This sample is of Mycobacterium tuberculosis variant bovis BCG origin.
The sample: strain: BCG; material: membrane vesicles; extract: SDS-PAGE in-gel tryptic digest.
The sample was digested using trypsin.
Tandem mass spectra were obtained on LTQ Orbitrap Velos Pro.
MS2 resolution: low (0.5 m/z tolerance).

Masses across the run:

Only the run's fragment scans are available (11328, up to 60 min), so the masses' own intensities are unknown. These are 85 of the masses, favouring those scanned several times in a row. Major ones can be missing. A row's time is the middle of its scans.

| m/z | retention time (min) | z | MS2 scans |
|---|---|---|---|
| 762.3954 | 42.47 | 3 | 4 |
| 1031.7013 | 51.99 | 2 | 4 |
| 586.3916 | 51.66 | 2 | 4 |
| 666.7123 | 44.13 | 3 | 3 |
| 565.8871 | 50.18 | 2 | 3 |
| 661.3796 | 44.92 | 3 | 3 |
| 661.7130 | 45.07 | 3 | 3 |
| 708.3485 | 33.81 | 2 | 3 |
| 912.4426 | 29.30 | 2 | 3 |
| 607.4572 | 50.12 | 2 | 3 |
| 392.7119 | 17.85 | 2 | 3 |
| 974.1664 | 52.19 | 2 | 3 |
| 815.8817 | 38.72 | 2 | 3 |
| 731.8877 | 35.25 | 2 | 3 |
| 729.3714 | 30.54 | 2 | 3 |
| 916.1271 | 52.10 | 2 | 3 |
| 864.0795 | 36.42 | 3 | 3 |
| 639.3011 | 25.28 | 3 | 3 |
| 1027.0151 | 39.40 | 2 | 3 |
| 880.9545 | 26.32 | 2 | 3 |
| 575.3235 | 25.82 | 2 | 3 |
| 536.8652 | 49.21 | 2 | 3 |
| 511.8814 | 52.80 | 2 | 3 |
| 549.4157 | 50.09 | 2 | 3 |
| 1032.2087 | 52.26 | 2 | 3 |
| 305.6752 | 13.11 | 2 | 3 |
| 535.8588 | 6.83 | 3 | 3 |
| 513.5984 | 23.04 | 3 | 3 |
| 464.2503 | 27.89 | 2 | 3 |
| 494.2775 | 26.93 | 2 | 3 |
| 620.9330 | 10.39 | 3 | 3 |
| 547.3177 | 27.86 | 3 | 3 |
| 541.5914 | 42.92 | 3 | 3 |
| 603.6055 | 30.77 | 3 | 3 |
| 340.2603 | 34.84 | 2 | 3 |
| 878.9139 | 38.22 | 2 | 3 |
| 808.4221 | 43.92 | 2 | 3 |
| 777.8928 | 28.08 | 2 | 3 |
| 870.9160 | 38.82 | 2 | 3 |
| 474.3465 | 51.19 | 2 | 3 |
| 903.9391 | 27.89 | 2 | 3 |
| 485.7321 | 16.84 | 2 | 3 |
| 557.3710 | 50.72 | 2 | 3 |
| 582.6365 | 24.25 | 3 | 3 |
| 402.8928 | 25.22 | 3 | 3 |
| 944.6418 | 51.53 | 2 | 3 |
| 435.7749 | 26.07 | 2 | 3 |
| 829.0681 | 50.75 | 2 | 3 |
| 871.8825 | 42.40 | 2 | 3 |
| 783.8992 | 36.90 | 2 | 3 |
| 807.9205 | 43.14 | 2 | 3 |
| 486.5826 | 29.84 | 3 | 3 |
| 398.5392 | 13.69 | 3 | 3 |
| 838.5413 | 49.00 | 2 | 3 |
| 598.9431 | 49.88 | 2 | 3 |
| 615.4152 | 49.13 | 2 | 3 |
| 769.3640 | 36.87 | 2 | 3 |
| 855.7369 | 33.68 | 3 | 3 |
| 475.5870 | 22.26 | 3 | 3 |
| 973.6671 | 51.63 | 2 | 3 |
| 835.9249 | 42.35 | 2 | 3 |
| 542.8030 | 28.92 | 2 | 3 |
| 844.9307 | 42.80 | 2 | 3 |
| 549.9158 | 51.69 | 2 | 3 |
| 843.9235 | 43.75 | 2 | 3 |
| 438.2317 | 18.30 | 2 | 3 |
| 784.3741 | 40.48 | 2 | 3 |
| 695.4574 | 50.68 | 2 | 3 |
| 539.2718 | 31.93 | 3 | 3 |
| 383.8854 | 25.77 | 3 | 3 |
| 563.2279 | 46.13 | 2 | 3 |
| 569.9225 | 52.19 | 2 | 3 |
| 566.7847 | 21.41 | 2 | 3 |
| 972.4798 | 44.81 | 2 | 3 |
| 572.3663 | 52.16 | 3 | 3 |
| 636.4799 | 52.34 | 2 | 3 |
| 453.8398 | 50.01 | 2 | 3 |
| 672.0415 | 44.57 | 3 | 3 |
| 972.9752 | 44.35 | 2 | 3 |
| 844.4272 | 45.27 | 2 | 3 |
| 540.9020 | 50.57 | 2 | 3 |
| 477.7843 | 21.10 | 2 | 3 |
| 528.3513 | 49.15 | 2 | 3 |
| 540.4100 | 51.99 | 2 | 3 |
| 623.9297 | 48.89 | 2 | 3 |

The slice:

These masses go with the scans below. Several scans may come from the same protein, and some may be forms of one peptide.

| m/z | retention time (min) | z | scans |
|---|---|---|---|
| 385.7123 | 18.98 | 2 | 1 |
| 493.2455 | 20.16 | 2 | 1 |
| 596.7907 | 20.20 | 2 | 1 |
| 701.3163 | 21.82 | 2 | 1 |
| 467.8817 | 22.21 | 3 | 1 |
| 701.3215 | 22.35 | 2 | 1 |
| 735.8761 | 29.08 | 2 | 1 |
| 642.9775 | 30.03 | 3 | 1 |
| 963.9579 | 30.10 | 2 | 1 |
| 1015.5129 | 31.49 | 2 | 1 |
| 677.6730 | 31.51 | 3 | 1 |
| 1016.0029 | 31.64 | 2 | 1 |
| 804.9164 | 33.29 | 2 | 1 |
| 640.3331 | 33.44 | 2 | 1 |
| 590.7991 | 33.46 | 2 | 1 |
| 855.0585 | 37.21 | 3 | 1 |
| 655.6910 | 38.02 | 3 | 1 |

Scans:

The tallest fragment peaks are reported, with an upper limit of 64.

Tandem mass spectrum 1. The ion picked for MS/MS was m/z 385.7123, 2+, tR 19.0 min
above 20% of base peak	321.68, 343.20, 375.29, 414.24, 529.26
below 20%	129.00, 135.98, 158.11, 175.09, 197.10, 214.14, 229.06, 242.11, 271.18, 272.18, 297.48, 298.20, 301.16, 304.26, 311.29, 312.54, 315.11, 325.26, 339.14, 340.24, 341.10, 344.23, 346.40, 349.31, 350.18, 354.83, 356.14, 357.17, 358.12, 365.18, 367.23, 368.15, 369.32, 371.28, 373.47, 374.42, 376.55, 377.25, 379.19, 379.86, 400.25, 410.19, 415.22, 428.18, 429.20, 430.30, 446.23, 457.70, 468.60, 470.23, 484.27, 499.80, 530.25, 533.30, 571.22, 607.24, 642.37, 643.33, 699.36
Likeliest peptide: AGIDAPAR, 99%
From: Alpha/beta fold hydrolase (DSJ38_11300, A0AB73YB53)
Matched peaks:
- 175.09: y1
- 343.20: y3
- 414.24: y4
- 529.26: y5
- 642.37: y6
- 321.68: y6^2+
- 699.36: y7
- 129.00: b2
- 242.11: b3
- 357.17: b4
- 428.18: b5
- 339.14: b4-H2O
- 410.19: b5-H2O
- 214.14: a3
- 400.25: a5
- 376.55: p-H2O^2+
- 358.12: b4 isotope
- 415.22: y4 isotope
- 429.20: b5 isotope
- 530.25: y5 isotope
- 643.33: y6 isotope

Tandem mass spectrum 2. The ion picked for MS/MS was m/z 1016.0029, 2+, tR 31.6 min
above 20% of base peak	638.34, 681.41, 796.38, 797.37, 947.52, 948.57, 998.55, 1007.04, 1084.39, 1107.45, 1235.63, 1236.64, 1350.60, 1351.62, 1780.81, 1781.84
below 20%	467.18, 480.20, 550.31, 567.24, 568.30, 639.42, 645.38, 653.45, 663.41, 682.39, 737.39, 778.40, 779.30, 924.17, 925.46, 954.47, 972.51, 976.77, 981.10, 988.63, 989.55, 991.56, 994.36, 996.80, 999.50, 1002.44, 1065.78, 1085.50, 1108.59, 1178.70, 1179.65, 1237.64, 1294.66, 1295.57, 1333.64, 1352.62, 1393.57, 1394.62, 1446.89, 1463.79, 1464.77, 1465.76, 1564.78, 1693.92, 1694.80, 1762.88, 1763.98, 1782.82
Likeliest peptide: HLSETLN[+0.9840]GAC[+57.0215]PIVASFGTR, 99%
From: Conserved protein (Rv2054, O86353)
Matched peaks:
- 480.20: y4
- 567.24: y5
- 638.34: y6
- 737.39: y7
- 947.52: y9
- 1107.45: y10
- 1178.70: y11
- 1235.63: y12
- 1350.60: y13
- 1463.79: y14
- 1564.78: y15
- 1693.92: y16
- 1780.81: y17
- 467.18: b4
- 681.41: b6
- 796.38: b7
- 1084.39: b10
- 1294.66: b12
- 1393.57: b13
- 1464.77: b14
- 1333.64: y13-NH3
- 1762.88: y17-H2O
- 663.41: b6-H2O
- 778.40: b7-H2O
- 653.45: a6
- 550.31: b5-H2O or y5-NH3
- 1007.04: p-H2O^2+
- 639.42: y6 isotope
- 682.39: b6 isotope
- 797.37: b7 isotope
- 948.57: y9 isotope
- 1085.50: b10 isotope
- 1108.59: y10 isotope
- 1236.64: y12 isotope
- 1295.57: b12 isotope
- 1351.62: y13 isotope
- 1394.62: b13 isotope
- 1465.76: b14 isotope
- 1694.80: y16 isotope
- 1763.98: y17-H2O isotope
- 1781.84: y17 isotope

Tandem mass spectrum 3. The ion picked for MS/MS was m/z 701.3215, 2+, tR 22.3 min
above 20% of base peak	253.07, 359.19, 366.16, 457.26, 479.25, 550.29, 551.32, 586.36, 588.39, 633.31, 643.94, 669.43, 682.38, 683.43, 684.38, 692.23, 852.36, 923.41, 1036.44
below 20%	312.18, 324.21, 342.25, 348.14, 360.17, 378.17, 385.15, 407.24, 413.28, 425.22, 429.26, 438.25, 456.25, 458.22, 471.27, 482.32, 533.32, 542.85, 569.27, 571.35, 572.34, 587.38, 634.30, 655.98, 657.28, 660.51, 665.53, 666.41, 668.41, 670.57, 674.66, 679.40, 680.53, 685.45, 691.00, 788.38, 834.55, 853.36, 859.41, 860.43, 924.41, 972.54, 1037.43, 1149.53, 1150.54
Likeliest peptide: DHLLAM[+15.9949]PEC[+57.0215]SGR, 99%
From: Conserved protein (Rv2054, O86353)
Matched peaks:
- 852.36: y7
- 923.41: y8
- 1036.44: y9
- 1149.53: y10
- 643.94: y11^2+
- 253.07: b2
- 366.16: b3
- 550.29: b5
- 348.14: b3-H2O
- 679.40: b6-H2O
- 479.25: b4 or y4
- 692.23: p-H2O^2+
- 680.53: b6-H2O isotope
- 853.36: y7 isotope
- 924.41: y8 isotope
- 1037.43: y9 isotope
- 1150.54: y10 isotope

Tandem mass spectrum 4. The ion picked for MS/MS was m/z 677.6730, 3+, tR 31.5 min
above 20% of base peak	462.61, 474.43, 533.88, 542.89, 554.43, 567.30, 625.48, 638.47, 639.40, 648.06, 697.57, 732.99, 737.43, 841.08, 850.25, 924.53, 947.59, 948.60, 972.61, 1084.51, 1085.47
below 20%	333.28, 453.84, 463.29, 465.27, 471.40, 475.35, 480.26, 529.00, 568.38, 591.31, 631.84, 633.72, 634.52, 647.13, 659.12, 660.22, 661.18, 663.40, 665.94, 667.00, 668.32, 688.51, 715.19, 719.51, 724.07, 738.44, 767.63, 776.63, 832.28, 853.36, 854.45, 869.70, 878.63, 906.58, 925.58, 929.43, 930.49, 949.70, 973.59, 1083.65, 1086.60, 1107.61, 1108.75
The same neutral mass as scan 2, at another charge and at about the same time. Shared peaks include scan 2's b10, y4, y5, y6, y7 and y10.
Likeliest peptide: HLSETLN[+0.9840]GAC[+57.0215]PIVASFGTR, 95%
From: Conserved protein (Rv2054, O86353)
Matched peaks:
- 333.28: y3
- 480.26: y4
- 567.30: y5
- 638.47: y6
- 737.43: y7
- 474.43: y9^2+
- 1107.61: y10
- 554.43: y10^2+
- 853.36: b8
- 924.53: b9
- 462.61: b9^2+
- 1084.51: b10
- 542.89: b10^2+
- 591.31: b11^2+
- 648.06: b12^2+
- 697.57: b13^2+
- 776.63: b15^2+
- 850.25: b16^2+
- 878.63: b17^2+
- 929.43: b18^2+
- 663.40: b6-H2O
- 453.84: b9-H2O^2+
- 533.88: b10-H2O^2+
- 688.51: b13-H2O^2+
- 767.63: b15-H2O^2+
- 841.08: b16-H2O^2+
- 724.07: b14-H2O^2+ or y14-NH3^2+
- 947.59: y9 or y18^2+
- 639.40: y6 isotope
- 738.44: y7 isotope
- 854.45: b8 isotope
- 925.58: b9 isotope
- 1085.47: b10 isotope

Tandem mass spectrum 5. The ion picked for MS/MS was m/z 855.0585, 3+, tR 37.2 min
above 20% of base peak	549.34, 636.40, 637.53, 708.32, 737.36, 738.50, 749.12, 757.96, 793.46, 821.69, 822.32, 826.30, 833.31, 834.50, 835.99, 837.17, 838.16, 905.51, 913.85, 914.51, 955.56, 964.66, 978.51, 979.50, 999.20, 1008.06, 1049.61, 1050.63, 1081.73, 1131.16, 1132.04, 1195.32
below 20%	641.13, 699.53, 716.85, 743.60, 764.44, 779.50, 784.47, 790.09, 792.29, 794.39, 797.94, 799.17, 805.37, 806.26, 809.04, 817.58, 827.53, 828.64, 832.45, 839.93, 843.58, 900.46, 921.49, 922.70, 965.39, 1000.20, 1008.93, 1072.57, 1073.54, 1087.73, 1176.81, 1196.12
Likeliest peptide: GNHFPM[+15.9949]C[+57.0215]DDPDLVAGALTSFVQR, 99%
From: Alpha/beta fold hydrolase (DSJ38_11300, A0AB73YB53)
Matched peaks:
- 549.34: y4
- 636.40: y5
- 921.49: y8
- 978.51: y9
- 1049.61: y10
- 708.32: b12^2+
- 757.96: b13^2+
- 793.46: b14^2+
- 822.32: b15^2+
- 913.85: b17^2+
- 964.66: b18^2+
- 1008.06: b19^2+
- 1081.73: b20^2+
- 1131.16: b21^2+
- 1195.32: b22^2+
- 832.45: y7-H2O
- 737.36: y6 or y14^2+
- 637.53: y5 isotope
- 979.50: y9 isotope
- 1050.63: y10 isotope

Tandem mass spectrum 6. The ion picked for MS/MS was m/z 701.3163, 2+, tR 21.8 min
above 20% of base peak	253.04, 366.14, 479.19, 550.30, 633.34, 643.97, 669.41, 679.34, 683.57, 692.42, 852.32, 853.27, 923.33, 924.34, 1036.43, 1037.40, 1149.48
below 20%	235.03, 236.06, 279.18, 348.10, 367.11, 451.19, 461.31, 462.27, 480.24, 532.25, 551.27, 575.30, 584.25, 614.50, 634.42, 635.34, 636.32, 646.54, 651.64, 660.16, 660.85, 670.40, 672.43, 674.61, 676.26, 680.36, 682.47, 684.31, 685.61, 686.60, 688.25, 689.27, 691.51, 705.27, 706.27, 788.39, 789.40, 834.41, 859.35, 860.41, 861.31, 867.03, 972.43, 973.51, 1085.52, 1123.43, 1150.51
Same precursor as scan 3. The peaks in common include scan 3's b2, b3, b5, y7, y8, y9, y10 and y11^2+.
Likeliest peptide: DHLLAM[+15.9949]PEC[+57.0215]SGR, 99%
From: Conserved protein (Rv2054, O86353)
Matched peaks:
- 705.27: y6
- 852.32: y7
- 923.33: y8
- 1036.43: y9
- 1149.48: y10
- 575.30: y10^2+
- 643.97: y11^2+
- 253.04: b2
- 366.14: b3
- 550.30: b5
- 688.25: y6-NH3
- 834.41: y7-H2O
- 235.03: b2-H2O
- 348.10: b3-H2O
- 461.31: b4-H2O
- 532.25: b5-H2O
- 679.34: b6-H2O
- 451.19: a4
- 479.19: y4 or b4
- 692.42: p-H2O^2+
- 367.11: b3 isotope
- 551.27: b5 isotope
- 680.36: b6-H2O isotope
- 706.27: y6 isotope
- 853.27: y7 isotope
- 924.34: y8 isotope
- 1037.40: y9 isotope
- 1150.51: y10 isotope

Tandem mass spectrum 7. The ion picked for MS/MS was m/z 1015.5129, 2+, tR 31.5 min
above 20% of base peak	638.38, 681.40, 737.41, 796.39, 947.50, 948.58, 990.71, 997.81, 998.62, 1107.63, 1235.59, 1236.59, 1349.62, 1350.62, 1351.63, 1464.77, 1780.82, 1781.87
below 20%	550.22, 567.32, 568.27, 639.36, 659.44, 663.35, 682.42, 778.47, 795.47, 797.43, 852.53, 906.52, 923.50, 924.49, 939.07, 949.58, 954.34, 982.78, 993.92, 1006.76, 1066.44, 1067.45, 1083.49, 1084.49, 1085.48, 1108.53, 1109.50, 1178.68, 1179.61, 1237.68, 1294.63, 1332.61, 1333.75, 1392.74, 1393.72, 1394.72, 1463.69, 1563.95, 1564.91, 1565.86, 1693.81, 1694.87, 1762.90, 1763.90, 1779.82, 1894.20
Against scan 2, this peptide measures about 0.98 Da lighter. The peaks in common include scan 2's b6, y5, y6, y7, y9, y10, y11 and y12.
Likeliest peptide: HLSETLNGAC[+57.0215]PIVASFGTR, 99%
From: Conserved protein (Rv2054, O86353)
Matched peaks:
- 567.32: y5
- 638.38: y6
- 737.41: y7
- 947.50: y9
- 1107.63: y10
- 1178.68: y11
- 1235.59: y12
- 1349.62: y13
- 1563.95: y15
- 1779.82: y17
- 568.27: b5
- 681.40: b6
- 795.47: b7
- 852.53: b8
- 923.50: b9
- 1083.49: b10
- 1392.74: b13
- 1463.69: b14
- 1332.61: y13-NH3
- 1762.90: y17-NH3
- 663.35: b6-H2O
- 778.47: b7-NH3
- 906.52: b9-NH3
- 1066.44: b10-NH3
- 550.22: b5-H2O or y5-NH3
- 1006.76: p-H2O^2+
- 639.36: y6 isotope
- 682.42: b6 isotope
- 948.58: y9 isotope
- 1067.45: b10-NH3 isotope
- 1108.53: y10 isotope
- 1179.61: y11 isotope
- 1236.59: y12 isotope
- 1763.90: y17-NH3 isotope

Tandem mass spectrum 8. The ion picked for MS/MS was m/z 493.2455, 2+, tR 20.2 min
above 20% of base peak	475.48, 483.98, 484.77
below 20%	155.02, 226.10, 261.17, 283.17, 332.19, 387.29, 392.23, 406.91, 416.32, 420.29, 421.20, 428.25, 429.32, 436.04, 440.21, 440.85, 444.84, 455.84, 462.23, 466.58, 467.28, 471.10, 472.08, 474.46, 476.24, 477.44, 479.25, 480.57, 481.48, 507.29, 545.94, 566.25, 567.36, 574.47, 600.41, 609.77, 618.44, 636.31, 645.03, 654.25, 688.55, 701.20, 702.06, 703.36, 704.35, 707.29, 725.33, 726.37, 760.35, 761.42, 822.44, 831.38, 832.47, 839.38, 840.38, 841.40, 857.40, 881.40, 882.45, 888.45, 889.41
Likeliest peptide: PGAGHSFANK, 99%
From: Conserved protein (Rv2054, O86353)
Matched peaks:
- 261.17: y2
- 332.19: y3
- 479.25: y4
- 566.25: y5
- 703.36: y6
- 760.35: y7
- 831.38: y8
- 888.45: y9
- 444.84: y9^2+
- 155.02: b2
- 226.10: b3
- 283.17: b4
- 507.29: b6
- 654.25: b7
- 725.33: b8
- 839.38: b9
- 462.23: y4-NH3
- 636.31: b7-H2O
- 707.29: b8-H2O
- 822.44: b9-NH3
- 392.23: a5
- 420.29: b5 or b9^2+
- 483.98: p-H2O^2+
- 567.36: y5 isotope
- 704.35: y6 isotope
- 726.37: b8 isotope
- 761.42: y7 isotope
- 832.47: y8 isotope
- 889.41: y9 isotope

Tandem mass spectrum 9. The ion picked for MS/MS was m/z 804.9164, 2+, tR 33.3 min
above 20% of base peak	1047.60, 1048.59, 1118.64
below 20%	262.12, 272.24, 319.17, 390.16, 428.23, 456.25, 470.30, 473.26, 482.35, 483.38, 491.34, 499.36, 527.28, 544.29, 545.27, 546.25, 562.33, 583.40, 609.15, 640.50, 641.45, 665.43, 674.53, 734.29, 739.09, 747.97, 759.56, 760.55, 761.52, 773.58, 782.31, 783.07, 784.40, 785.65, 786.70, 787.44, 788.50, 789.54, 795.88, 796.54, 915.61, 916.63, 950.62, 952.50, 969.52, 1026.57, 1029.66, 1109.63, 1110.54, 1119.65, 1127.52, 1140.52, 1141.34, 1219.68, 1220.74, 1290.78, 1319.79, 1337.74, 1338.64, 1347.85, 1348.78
Likeliest peptide: [+57.0215]-GFGATAPFYGTPLPR, 80%; or anything else, 20%
From: Conserved protein (Rv2054, O86353), if the peptide is right
Matched peaks:
- 272.24: y2
- 482.35: y4
- 583.40: y5
- 640.50: y6
- 1047.60: y9
- 1118.64: y10
- 1219.68: y11
- 1347.85: y13
- 674.53: y13^2+
- 262.12: b2
- 319.17: b3
- 390.16: b4
- 491.34: b5
- 562.33: b6
- 969.52: b9
- 1026.57: b10
- 1127.52: b11
- 1337.74: b13
- 1029.66: y9-H2O
- 665.43: y13-H2O^2+
- 473.26: b5-H2O
- 544.29: b6-H2O
- 545.27: b6-NH3
- 952.50: b9-NH3
- 1109.63: b11-H2O
- 1319.79: b13-H2O
- 483.38: y4 isotope
- 546.25: b6-NH3 isotope
- 1048.59: y9 isotope
- 1119.65: y10 isotope
- 1220.74: y11 isotope
- 1338.64: b13 isotope
- 1348.78: y13 isotope

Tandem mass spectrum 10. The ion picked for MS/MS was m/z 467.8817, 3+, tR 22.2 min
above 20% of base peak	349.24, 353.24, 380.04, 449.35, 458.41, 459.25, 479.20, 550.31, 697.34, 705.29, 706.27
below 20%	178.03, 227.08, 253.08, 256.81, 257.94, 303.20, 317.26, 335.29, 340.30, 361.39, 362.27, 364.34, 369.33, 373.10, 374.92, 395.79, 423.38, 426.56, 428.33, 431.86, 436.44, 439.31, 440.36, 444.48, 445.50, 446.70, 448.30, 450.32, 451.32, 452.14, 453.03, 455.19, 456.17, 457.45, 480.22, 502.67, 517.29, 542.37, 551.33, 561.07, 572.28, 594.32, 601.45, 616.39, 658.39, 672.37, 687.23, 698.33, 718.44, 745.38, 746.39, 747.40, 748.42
The same neutral mass as scan 6, in a different charge state and at about the same time. The peaks in common include that scan's b2, b5 and y6.
Likeliest peptide: DHLLAM[+15.9949]PEC[+57.0215]SGR, 90%
From: Conserved protein (Rv2054, O86353)
Matched peaks:
- 479.20: y4
- 705.29: y6
- 353.24: y6^2+
- 253.08: b2
- 550.31: b5
- 697.34: b6
- 349.24: b6^2+
- 542.37: b9^2+
- 480.22: y4 isotope
- 551.33: b5 isotope
- 698.33: b6 isotope
- 706.27: y6 isotope

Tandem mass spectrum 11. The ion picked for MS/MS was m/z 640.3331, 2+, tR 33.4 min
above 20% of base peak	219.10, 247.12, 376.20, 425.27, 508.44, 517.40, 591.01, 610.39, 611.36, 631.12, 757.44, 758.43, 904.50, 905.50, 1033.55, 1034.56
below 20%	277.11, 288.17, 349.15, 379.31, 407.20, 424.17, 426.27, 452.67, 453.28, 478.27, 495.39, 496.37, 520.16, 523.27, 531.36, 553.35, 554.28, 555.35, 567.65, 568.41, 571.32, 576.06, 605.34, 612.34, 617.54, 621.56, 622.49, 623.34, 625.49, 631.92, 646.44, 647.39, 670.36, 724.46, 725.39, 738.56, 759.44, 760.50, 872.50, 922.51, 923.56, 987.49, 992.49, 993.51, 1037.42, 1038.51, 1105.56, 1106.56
Likeliest peptide: VFEFFGQHLR, 99%
From: Conserved protein (Rv2054, O86353)
Matched peaks:
- 288.17: y2
- 425.27: y3
- 553.35: y4
- 610.39: y5
- 757.44: y6
- 379.31: y6^2+
- 904.50: y7
- 452.67: y7^2+
- 1033.55: y8
- 517.40: y8^2+
- 591.01: y9^2+
- 247.12: b2
- 376.20: b3
- 523.27: b4
- 670.36: b5
- 992.49: b8
- 1105.56: b9
- 407.20: y3-H2O
- 508.44: y8-H2O^2+
- 219.10: a2
- 495.39: a4
- 631.12: p-H2O^2+
- 426.27: y3 isotope
- 554.28: y4 isotope
- 611.36: y5 isotope
- 758.43: y6 isotope
- 905.50: y7 isotope
- 993.51: b8 isotope
- 1034.56: y8 isotope
- 1106.56: b9 isotope

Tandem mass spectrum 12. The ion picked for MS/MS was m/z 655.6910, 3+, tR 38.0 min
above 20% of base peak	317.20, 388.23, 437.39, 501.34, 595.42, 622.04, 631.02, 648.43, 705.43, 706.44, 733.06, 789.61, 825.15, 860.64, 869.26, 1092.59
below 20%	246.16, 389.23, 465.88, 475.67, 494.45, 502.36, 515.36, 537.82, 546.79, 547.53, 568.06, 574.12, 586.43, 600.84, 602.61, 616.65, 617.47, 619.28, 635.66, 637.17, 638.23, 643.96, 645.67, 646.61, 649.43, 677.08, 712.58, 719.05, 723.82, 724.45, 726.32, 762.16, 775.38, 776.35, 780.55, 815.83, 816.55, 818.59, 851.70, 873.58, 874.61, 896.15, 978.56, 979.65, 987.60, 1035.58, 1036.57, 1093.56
Likeliest peptide: DLTLVAHDLGGPAGFLAAAR, 99%
From: Alpha/beta fold hydrolase (DSJ38_11300, A0AB73YB53)
Matched peaks:
- 246.16: y2
- 317.20: y3
- 388.23: y4
- 501.34: y5
- 648.43: y6
- 705.43: y7
- 776.35: y8
- 873.58: y9
- 437.39: y9^2+
- 465.88: y10^2+
- 987.60: y11
- 494.45: y11^2+
- 677.08: y14^2+
- 712.58: y15^2+
- 762.16: y16^2+
- 818.59: y17^2+
- 869.26: y18^2+
- 978.56: b9
- 1035.58: b10
- 1092.59: b11
- 546.79: b11^2+
- 595.42: b12^2+
- 631.02: b13^2+
- 733.06: b15^2+
- 789.61: b16^2+
- 825.15: b17^2+
- 860.64: b18^2+
- 896.15: b19^2+
- 537.82: b11-H2O^2+
- 586.43: b12-H2O^2+
- 622.04: b13-H2O^2+
- 723.82: b15-H2O^2+
- 780.55: b16-H2O^2+
- 851.70: b18-H2O^2+
- 389.23: y4 isotope
- 502.36: y5 isotope
- 649.43: y6 isotope
- 706.44: y7 isotope
- 874.61: y9 isotope
- 979.65: b9 isotope
- 1036.57: b10 isotope
- 1093.56: b11 isotope

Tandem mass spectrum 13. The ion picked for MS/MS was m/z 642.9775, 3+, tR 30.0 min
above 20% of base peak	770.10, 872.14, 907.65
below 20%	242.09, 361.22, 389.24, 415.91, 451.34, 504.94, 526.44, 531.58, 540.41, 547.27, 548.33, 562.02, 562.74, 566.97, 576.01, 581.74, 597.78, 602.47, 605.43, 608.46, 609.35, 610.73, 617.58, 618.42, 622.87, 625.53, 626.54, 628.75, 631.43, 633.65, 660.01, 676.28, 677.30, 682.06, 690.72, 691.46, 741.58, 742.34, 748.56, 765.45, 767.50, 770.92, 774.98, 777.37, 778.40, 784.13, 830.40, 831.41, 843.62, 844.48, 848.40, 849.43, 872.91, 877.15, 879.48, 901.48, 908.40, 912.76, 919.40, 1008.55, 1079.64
Likeliest peptide: unidentified

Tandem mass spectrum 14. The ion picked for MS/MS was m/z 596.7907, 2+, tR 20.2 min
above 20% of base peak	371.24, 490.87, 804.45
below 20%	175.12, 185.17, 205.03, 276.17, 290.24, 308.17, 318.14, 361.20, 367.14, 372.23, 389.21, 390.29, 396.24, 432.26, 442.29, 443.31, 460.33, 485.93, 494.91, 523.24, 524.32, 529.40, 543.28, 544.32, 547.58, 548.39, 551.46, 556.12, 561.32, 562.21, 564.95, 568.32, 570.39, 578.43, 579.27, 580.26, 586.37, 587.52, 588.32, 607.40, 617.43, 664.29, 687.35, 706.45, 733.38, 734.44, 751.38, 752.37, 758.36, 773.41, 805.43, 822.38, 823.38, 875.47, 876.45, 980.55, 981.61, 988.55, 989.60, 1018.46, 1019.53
Likeliest peptide: GM[+15.9949]LAAM[+15.9949]GSAPVR, 99%
From: Alpha/beta fold hydrolase (DSJ38_11300, A0AB73YB53)
Matched peaks:
- 175.12: y1
- 442.29: y4
- 529.40: y5
- 586.37: y6
- 733.38: y7
- 804.45: y8
- 875.47: y9
- 988.55: y10
- 494.91: y10^2+
- 205.03: b2
- 318.14: b3
- 389.21: b4
- 460.33: b5
- 607.40: b6
- 664.29: b7
- 751.38: b8
- 822.38: b9
- 1018.46: b11
- 361.20: a4
- 579.27: a6
- 371.24: y3 or b4-H2O
- 390.29: b4 isotope
- 443.31: y4 isotope
- 734.44: y7 isotope
- 752.37: b8 isotope
- 805.43: y8 isotope
- 823.38: b9 isotope
- 876.45: y9 isotope
- 989.60: y10 isotope
- 1019.53: b11 isotope

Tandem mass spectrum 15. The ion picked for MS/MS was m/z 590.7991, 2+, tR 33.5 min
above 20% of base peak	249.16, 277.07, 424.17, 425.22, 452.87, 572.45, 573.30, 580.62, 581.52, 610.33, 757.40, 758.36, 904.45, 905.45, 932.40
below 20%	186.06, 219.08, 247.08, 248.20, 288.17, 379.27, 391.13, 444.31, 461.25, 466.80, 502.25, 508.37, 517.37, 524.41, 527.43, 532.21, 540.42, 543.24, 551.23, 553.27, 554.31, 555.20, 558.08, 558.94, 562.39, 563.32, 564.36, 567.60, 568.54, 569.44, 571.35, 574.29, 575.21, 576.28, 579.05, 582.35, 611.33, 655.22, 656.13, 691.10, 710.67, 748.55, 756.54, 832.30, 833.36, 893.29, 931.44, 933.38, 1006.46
Compared with scan 11, this peptide measures about 99.07 Da lighter. Shared peaks include that scan's y2, y3, y5, y6, y6^2+, y7, y7^2+ and y8^2+. Shifted by that mass: that scan's b3 to 277.07 (b2 here), b4 to 424.17 (b3 here), b5 to 571.35 (b4 here), b8 to 893.29 (b7 here), b9 to 1006.46 (b8 here).
Likeliest peptide: FEFFGQHLR, 99%
From: Conserved protein (Rv2054, O86353)
Matched peaks:
- 288.17: y2
- 425.22: y3
- 610.33: y5
- 757.40: y6
- 379.27: y6^2+
- 904.45: y7
- 452.87: y7^2+
- 517.37: y8^2+
- 277.07: b2
- 424.17: b3
- 571.35: b4
- 893.29: b7
- 1006.46: b8
- 249.16: a2
- 543.24: a4
- 553.27: y4 or b4-H2O
- 611.33: y5 isotope
- 758.36: y6 isotope
- 905.45: y7 isotope

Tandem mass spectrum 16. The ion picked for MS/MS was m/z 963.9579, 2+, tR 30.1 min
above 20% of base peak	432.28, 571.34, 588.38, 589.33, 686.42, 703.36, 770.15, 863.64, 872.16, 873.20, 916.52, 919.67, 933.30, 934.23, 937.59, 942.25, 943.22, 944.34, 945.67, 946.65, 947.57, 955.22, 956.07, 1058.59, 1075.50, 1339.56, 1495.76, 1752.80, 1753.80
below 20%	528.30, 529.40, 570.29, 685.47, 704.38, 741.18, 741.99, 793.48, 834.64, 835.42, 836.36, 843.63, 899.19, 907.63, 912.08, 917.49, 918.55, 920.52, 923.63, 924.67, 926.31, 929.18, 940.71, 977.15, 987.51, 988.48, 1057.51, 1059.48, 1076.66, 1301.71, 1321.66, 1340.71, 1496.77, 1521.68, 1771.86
Likeliest peptide: IAGFGYNEAATEDAWRR, 99%
From: Conserved protein (Rv2054, O86353)
Matched peaks:
- 588.38: y4
- 703.36: y5
- 933.30: y7
- 1075.50: y9
- 770.15: y13^2+
- 843.63: y14^2+
- 872.16: y15^2+
- 907.63: y16^2+
- 1339.56: b13
- 1752.80: b16
- 570.29: y4-H2O
- 571.34: y4-NH3
- 987.51: y8-NH3
- 1057.51: y9-H2O
- 1521.68: y13-NH3
- 1321.66: b13-H2O
- 955.22: p-H2O^2+
- 589.33: y4 isotope
- 704.38: y5 isotope
- 934.23: y7 isotope
- 988.48: y8-NH3 isotope
- 1076.66: y9 isotope
- 1340.71: b13 isotope
- 1753.80: b16 isotope

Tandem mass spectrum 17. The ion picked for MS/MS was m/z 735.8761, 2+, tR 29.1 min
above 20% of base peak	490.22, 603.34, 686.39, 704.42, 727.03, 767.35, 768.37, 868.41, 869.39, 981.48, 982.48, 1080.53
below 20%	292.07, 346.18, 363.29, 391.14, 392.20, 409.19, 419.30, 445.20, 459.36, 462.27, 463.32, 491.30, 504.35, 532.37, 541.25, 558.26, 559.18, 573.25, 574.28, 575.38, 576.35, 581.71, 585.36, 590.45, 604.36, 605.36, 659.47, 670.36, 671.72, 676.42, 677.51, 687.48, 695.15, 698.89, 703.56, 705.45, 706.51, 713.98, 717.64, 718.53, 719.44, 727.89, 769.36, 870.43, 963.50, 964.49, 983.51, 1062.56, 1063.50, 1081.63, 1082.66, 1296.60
Likeliest peptide: AGYVVLTPNM[+15.9949]YAR, 99%
From: Conserved protein (Rv2054, O86353)
Matched peaks:
- 409.19: y3
- 670.36: y5
- 767.35: y6
- 868.41: y7
- 981.48: y8
- 1080.53: y9
- 590.45: y10^2+
- 292.07: b3
- 391.14: b4
- 490.22: b5
- 603.34: b6
- 704.42: b7
- 1296.60: b12
- 963.50: y8-H2O
- 964.49: y8-NH3
- 1063.50: y9-NH3
- 585.36: b6-H2O
- 686.39: b7-H2O
- 363.29: a4
- 462.27: a5
- 575.38: a6
- 676.42: a7
- 727.03: p-H2O^2+
- 604.36: b6 isotope
- 687.48: b7-H2O isotope
- 705.45: b7 isotope
- 768.37: y6 isotope
- 869.39: y7 isotope
- 982.48: y8 isotope
- 1081.63: y9 isotope

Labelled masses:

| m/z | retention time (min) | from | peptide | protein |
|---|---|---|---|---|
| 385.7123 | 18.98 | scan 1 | AGIDAPAR | Alpha/beta fold hydrolase (A0AB73YB53) |
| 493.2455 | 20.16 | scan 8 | PGAGHSFANK | Conserved protein (O86353) |
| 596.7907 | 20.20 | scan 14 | GM[+15.9949]LAAM[+15.9949]GSAPVR | Alpha/beta fold hydrolase (A0AB73YB53) |
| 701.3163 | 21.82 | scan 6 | DHLLAM[+15.9949]PEC[+57.0215]SGR | Conserved protein (O86353) |
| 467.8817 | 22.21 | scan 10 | DHLLAM[+15.9949]PEC[+57.0215]SGR | Conserved protein (O86353) |
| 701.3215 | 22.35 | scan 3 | DHLLAM[+15.9949]PEC[+57.0215]SGR | Conserved protein (O86353) |
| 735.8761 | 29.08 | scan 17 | AGYVVLTPNM[+15.9949]YAR | Conserved protein (O86353) |
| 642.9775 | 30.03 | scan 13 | not assigned | - |
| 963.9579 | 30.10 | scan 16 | IAGFGYNEAATEDAWRR | Conserved protein (O86353) |
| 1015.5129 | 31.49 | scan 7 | HLSETLNGAC[+57.0215]PIVASFGTR | Conserved protein (O86353) |
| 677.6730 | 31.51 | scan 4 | HLSETLN[+0.9840]GAC[+57.0215]PIVASFGTR | Conserved protein (O86353) |
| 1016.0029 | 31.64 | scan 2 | HLSETLN[+0.9840]GAC[+57.0215]PIVASFGTR | Conserved protein (O86353) |
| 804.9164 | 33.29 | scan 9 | [+57.0215]-GFGATAPFYGTPLPR (uncertain) | Conserved protein (O86353), if the peptide is right |
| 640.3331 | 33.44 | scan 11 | VFEFFGQHLR | Conserved protein (O86353) |
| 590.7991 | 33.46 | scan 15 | FEFFGQHLR | Conserved protein (O86353) |
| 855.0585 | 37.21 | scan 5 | GNHFPM[+15.9949]C[+57.0215]DDPDLVAGALTSFVQR | Alpha/beta fold hydrolase (A0AB73YB53) |
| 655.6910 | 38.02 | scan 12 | DLTLVAHDLGGPAGFLAAAR | Alpha/beta fold hydrolase (A0AB73YB53) |

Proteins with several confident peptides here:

- Scans 1, 5, 12 and 14: 4 peptides of Alpha/beta fold hydrolase (DSJ38_11300, A0AB73YB53). These scans cover residues 108-127, 152-163, 196-203 and 268-290 of its 292 residues.
- Scans 2, 3, 4, 6, 7, 8, 10, 11, 15, 16 and 17: 7 peptides of Conserved protein (Rv2054, O86353). These scans cover residues 52-64, 94-105, 140-158, 186-195 and 204-230 of its 237 residues. Scan 9 may belong here too.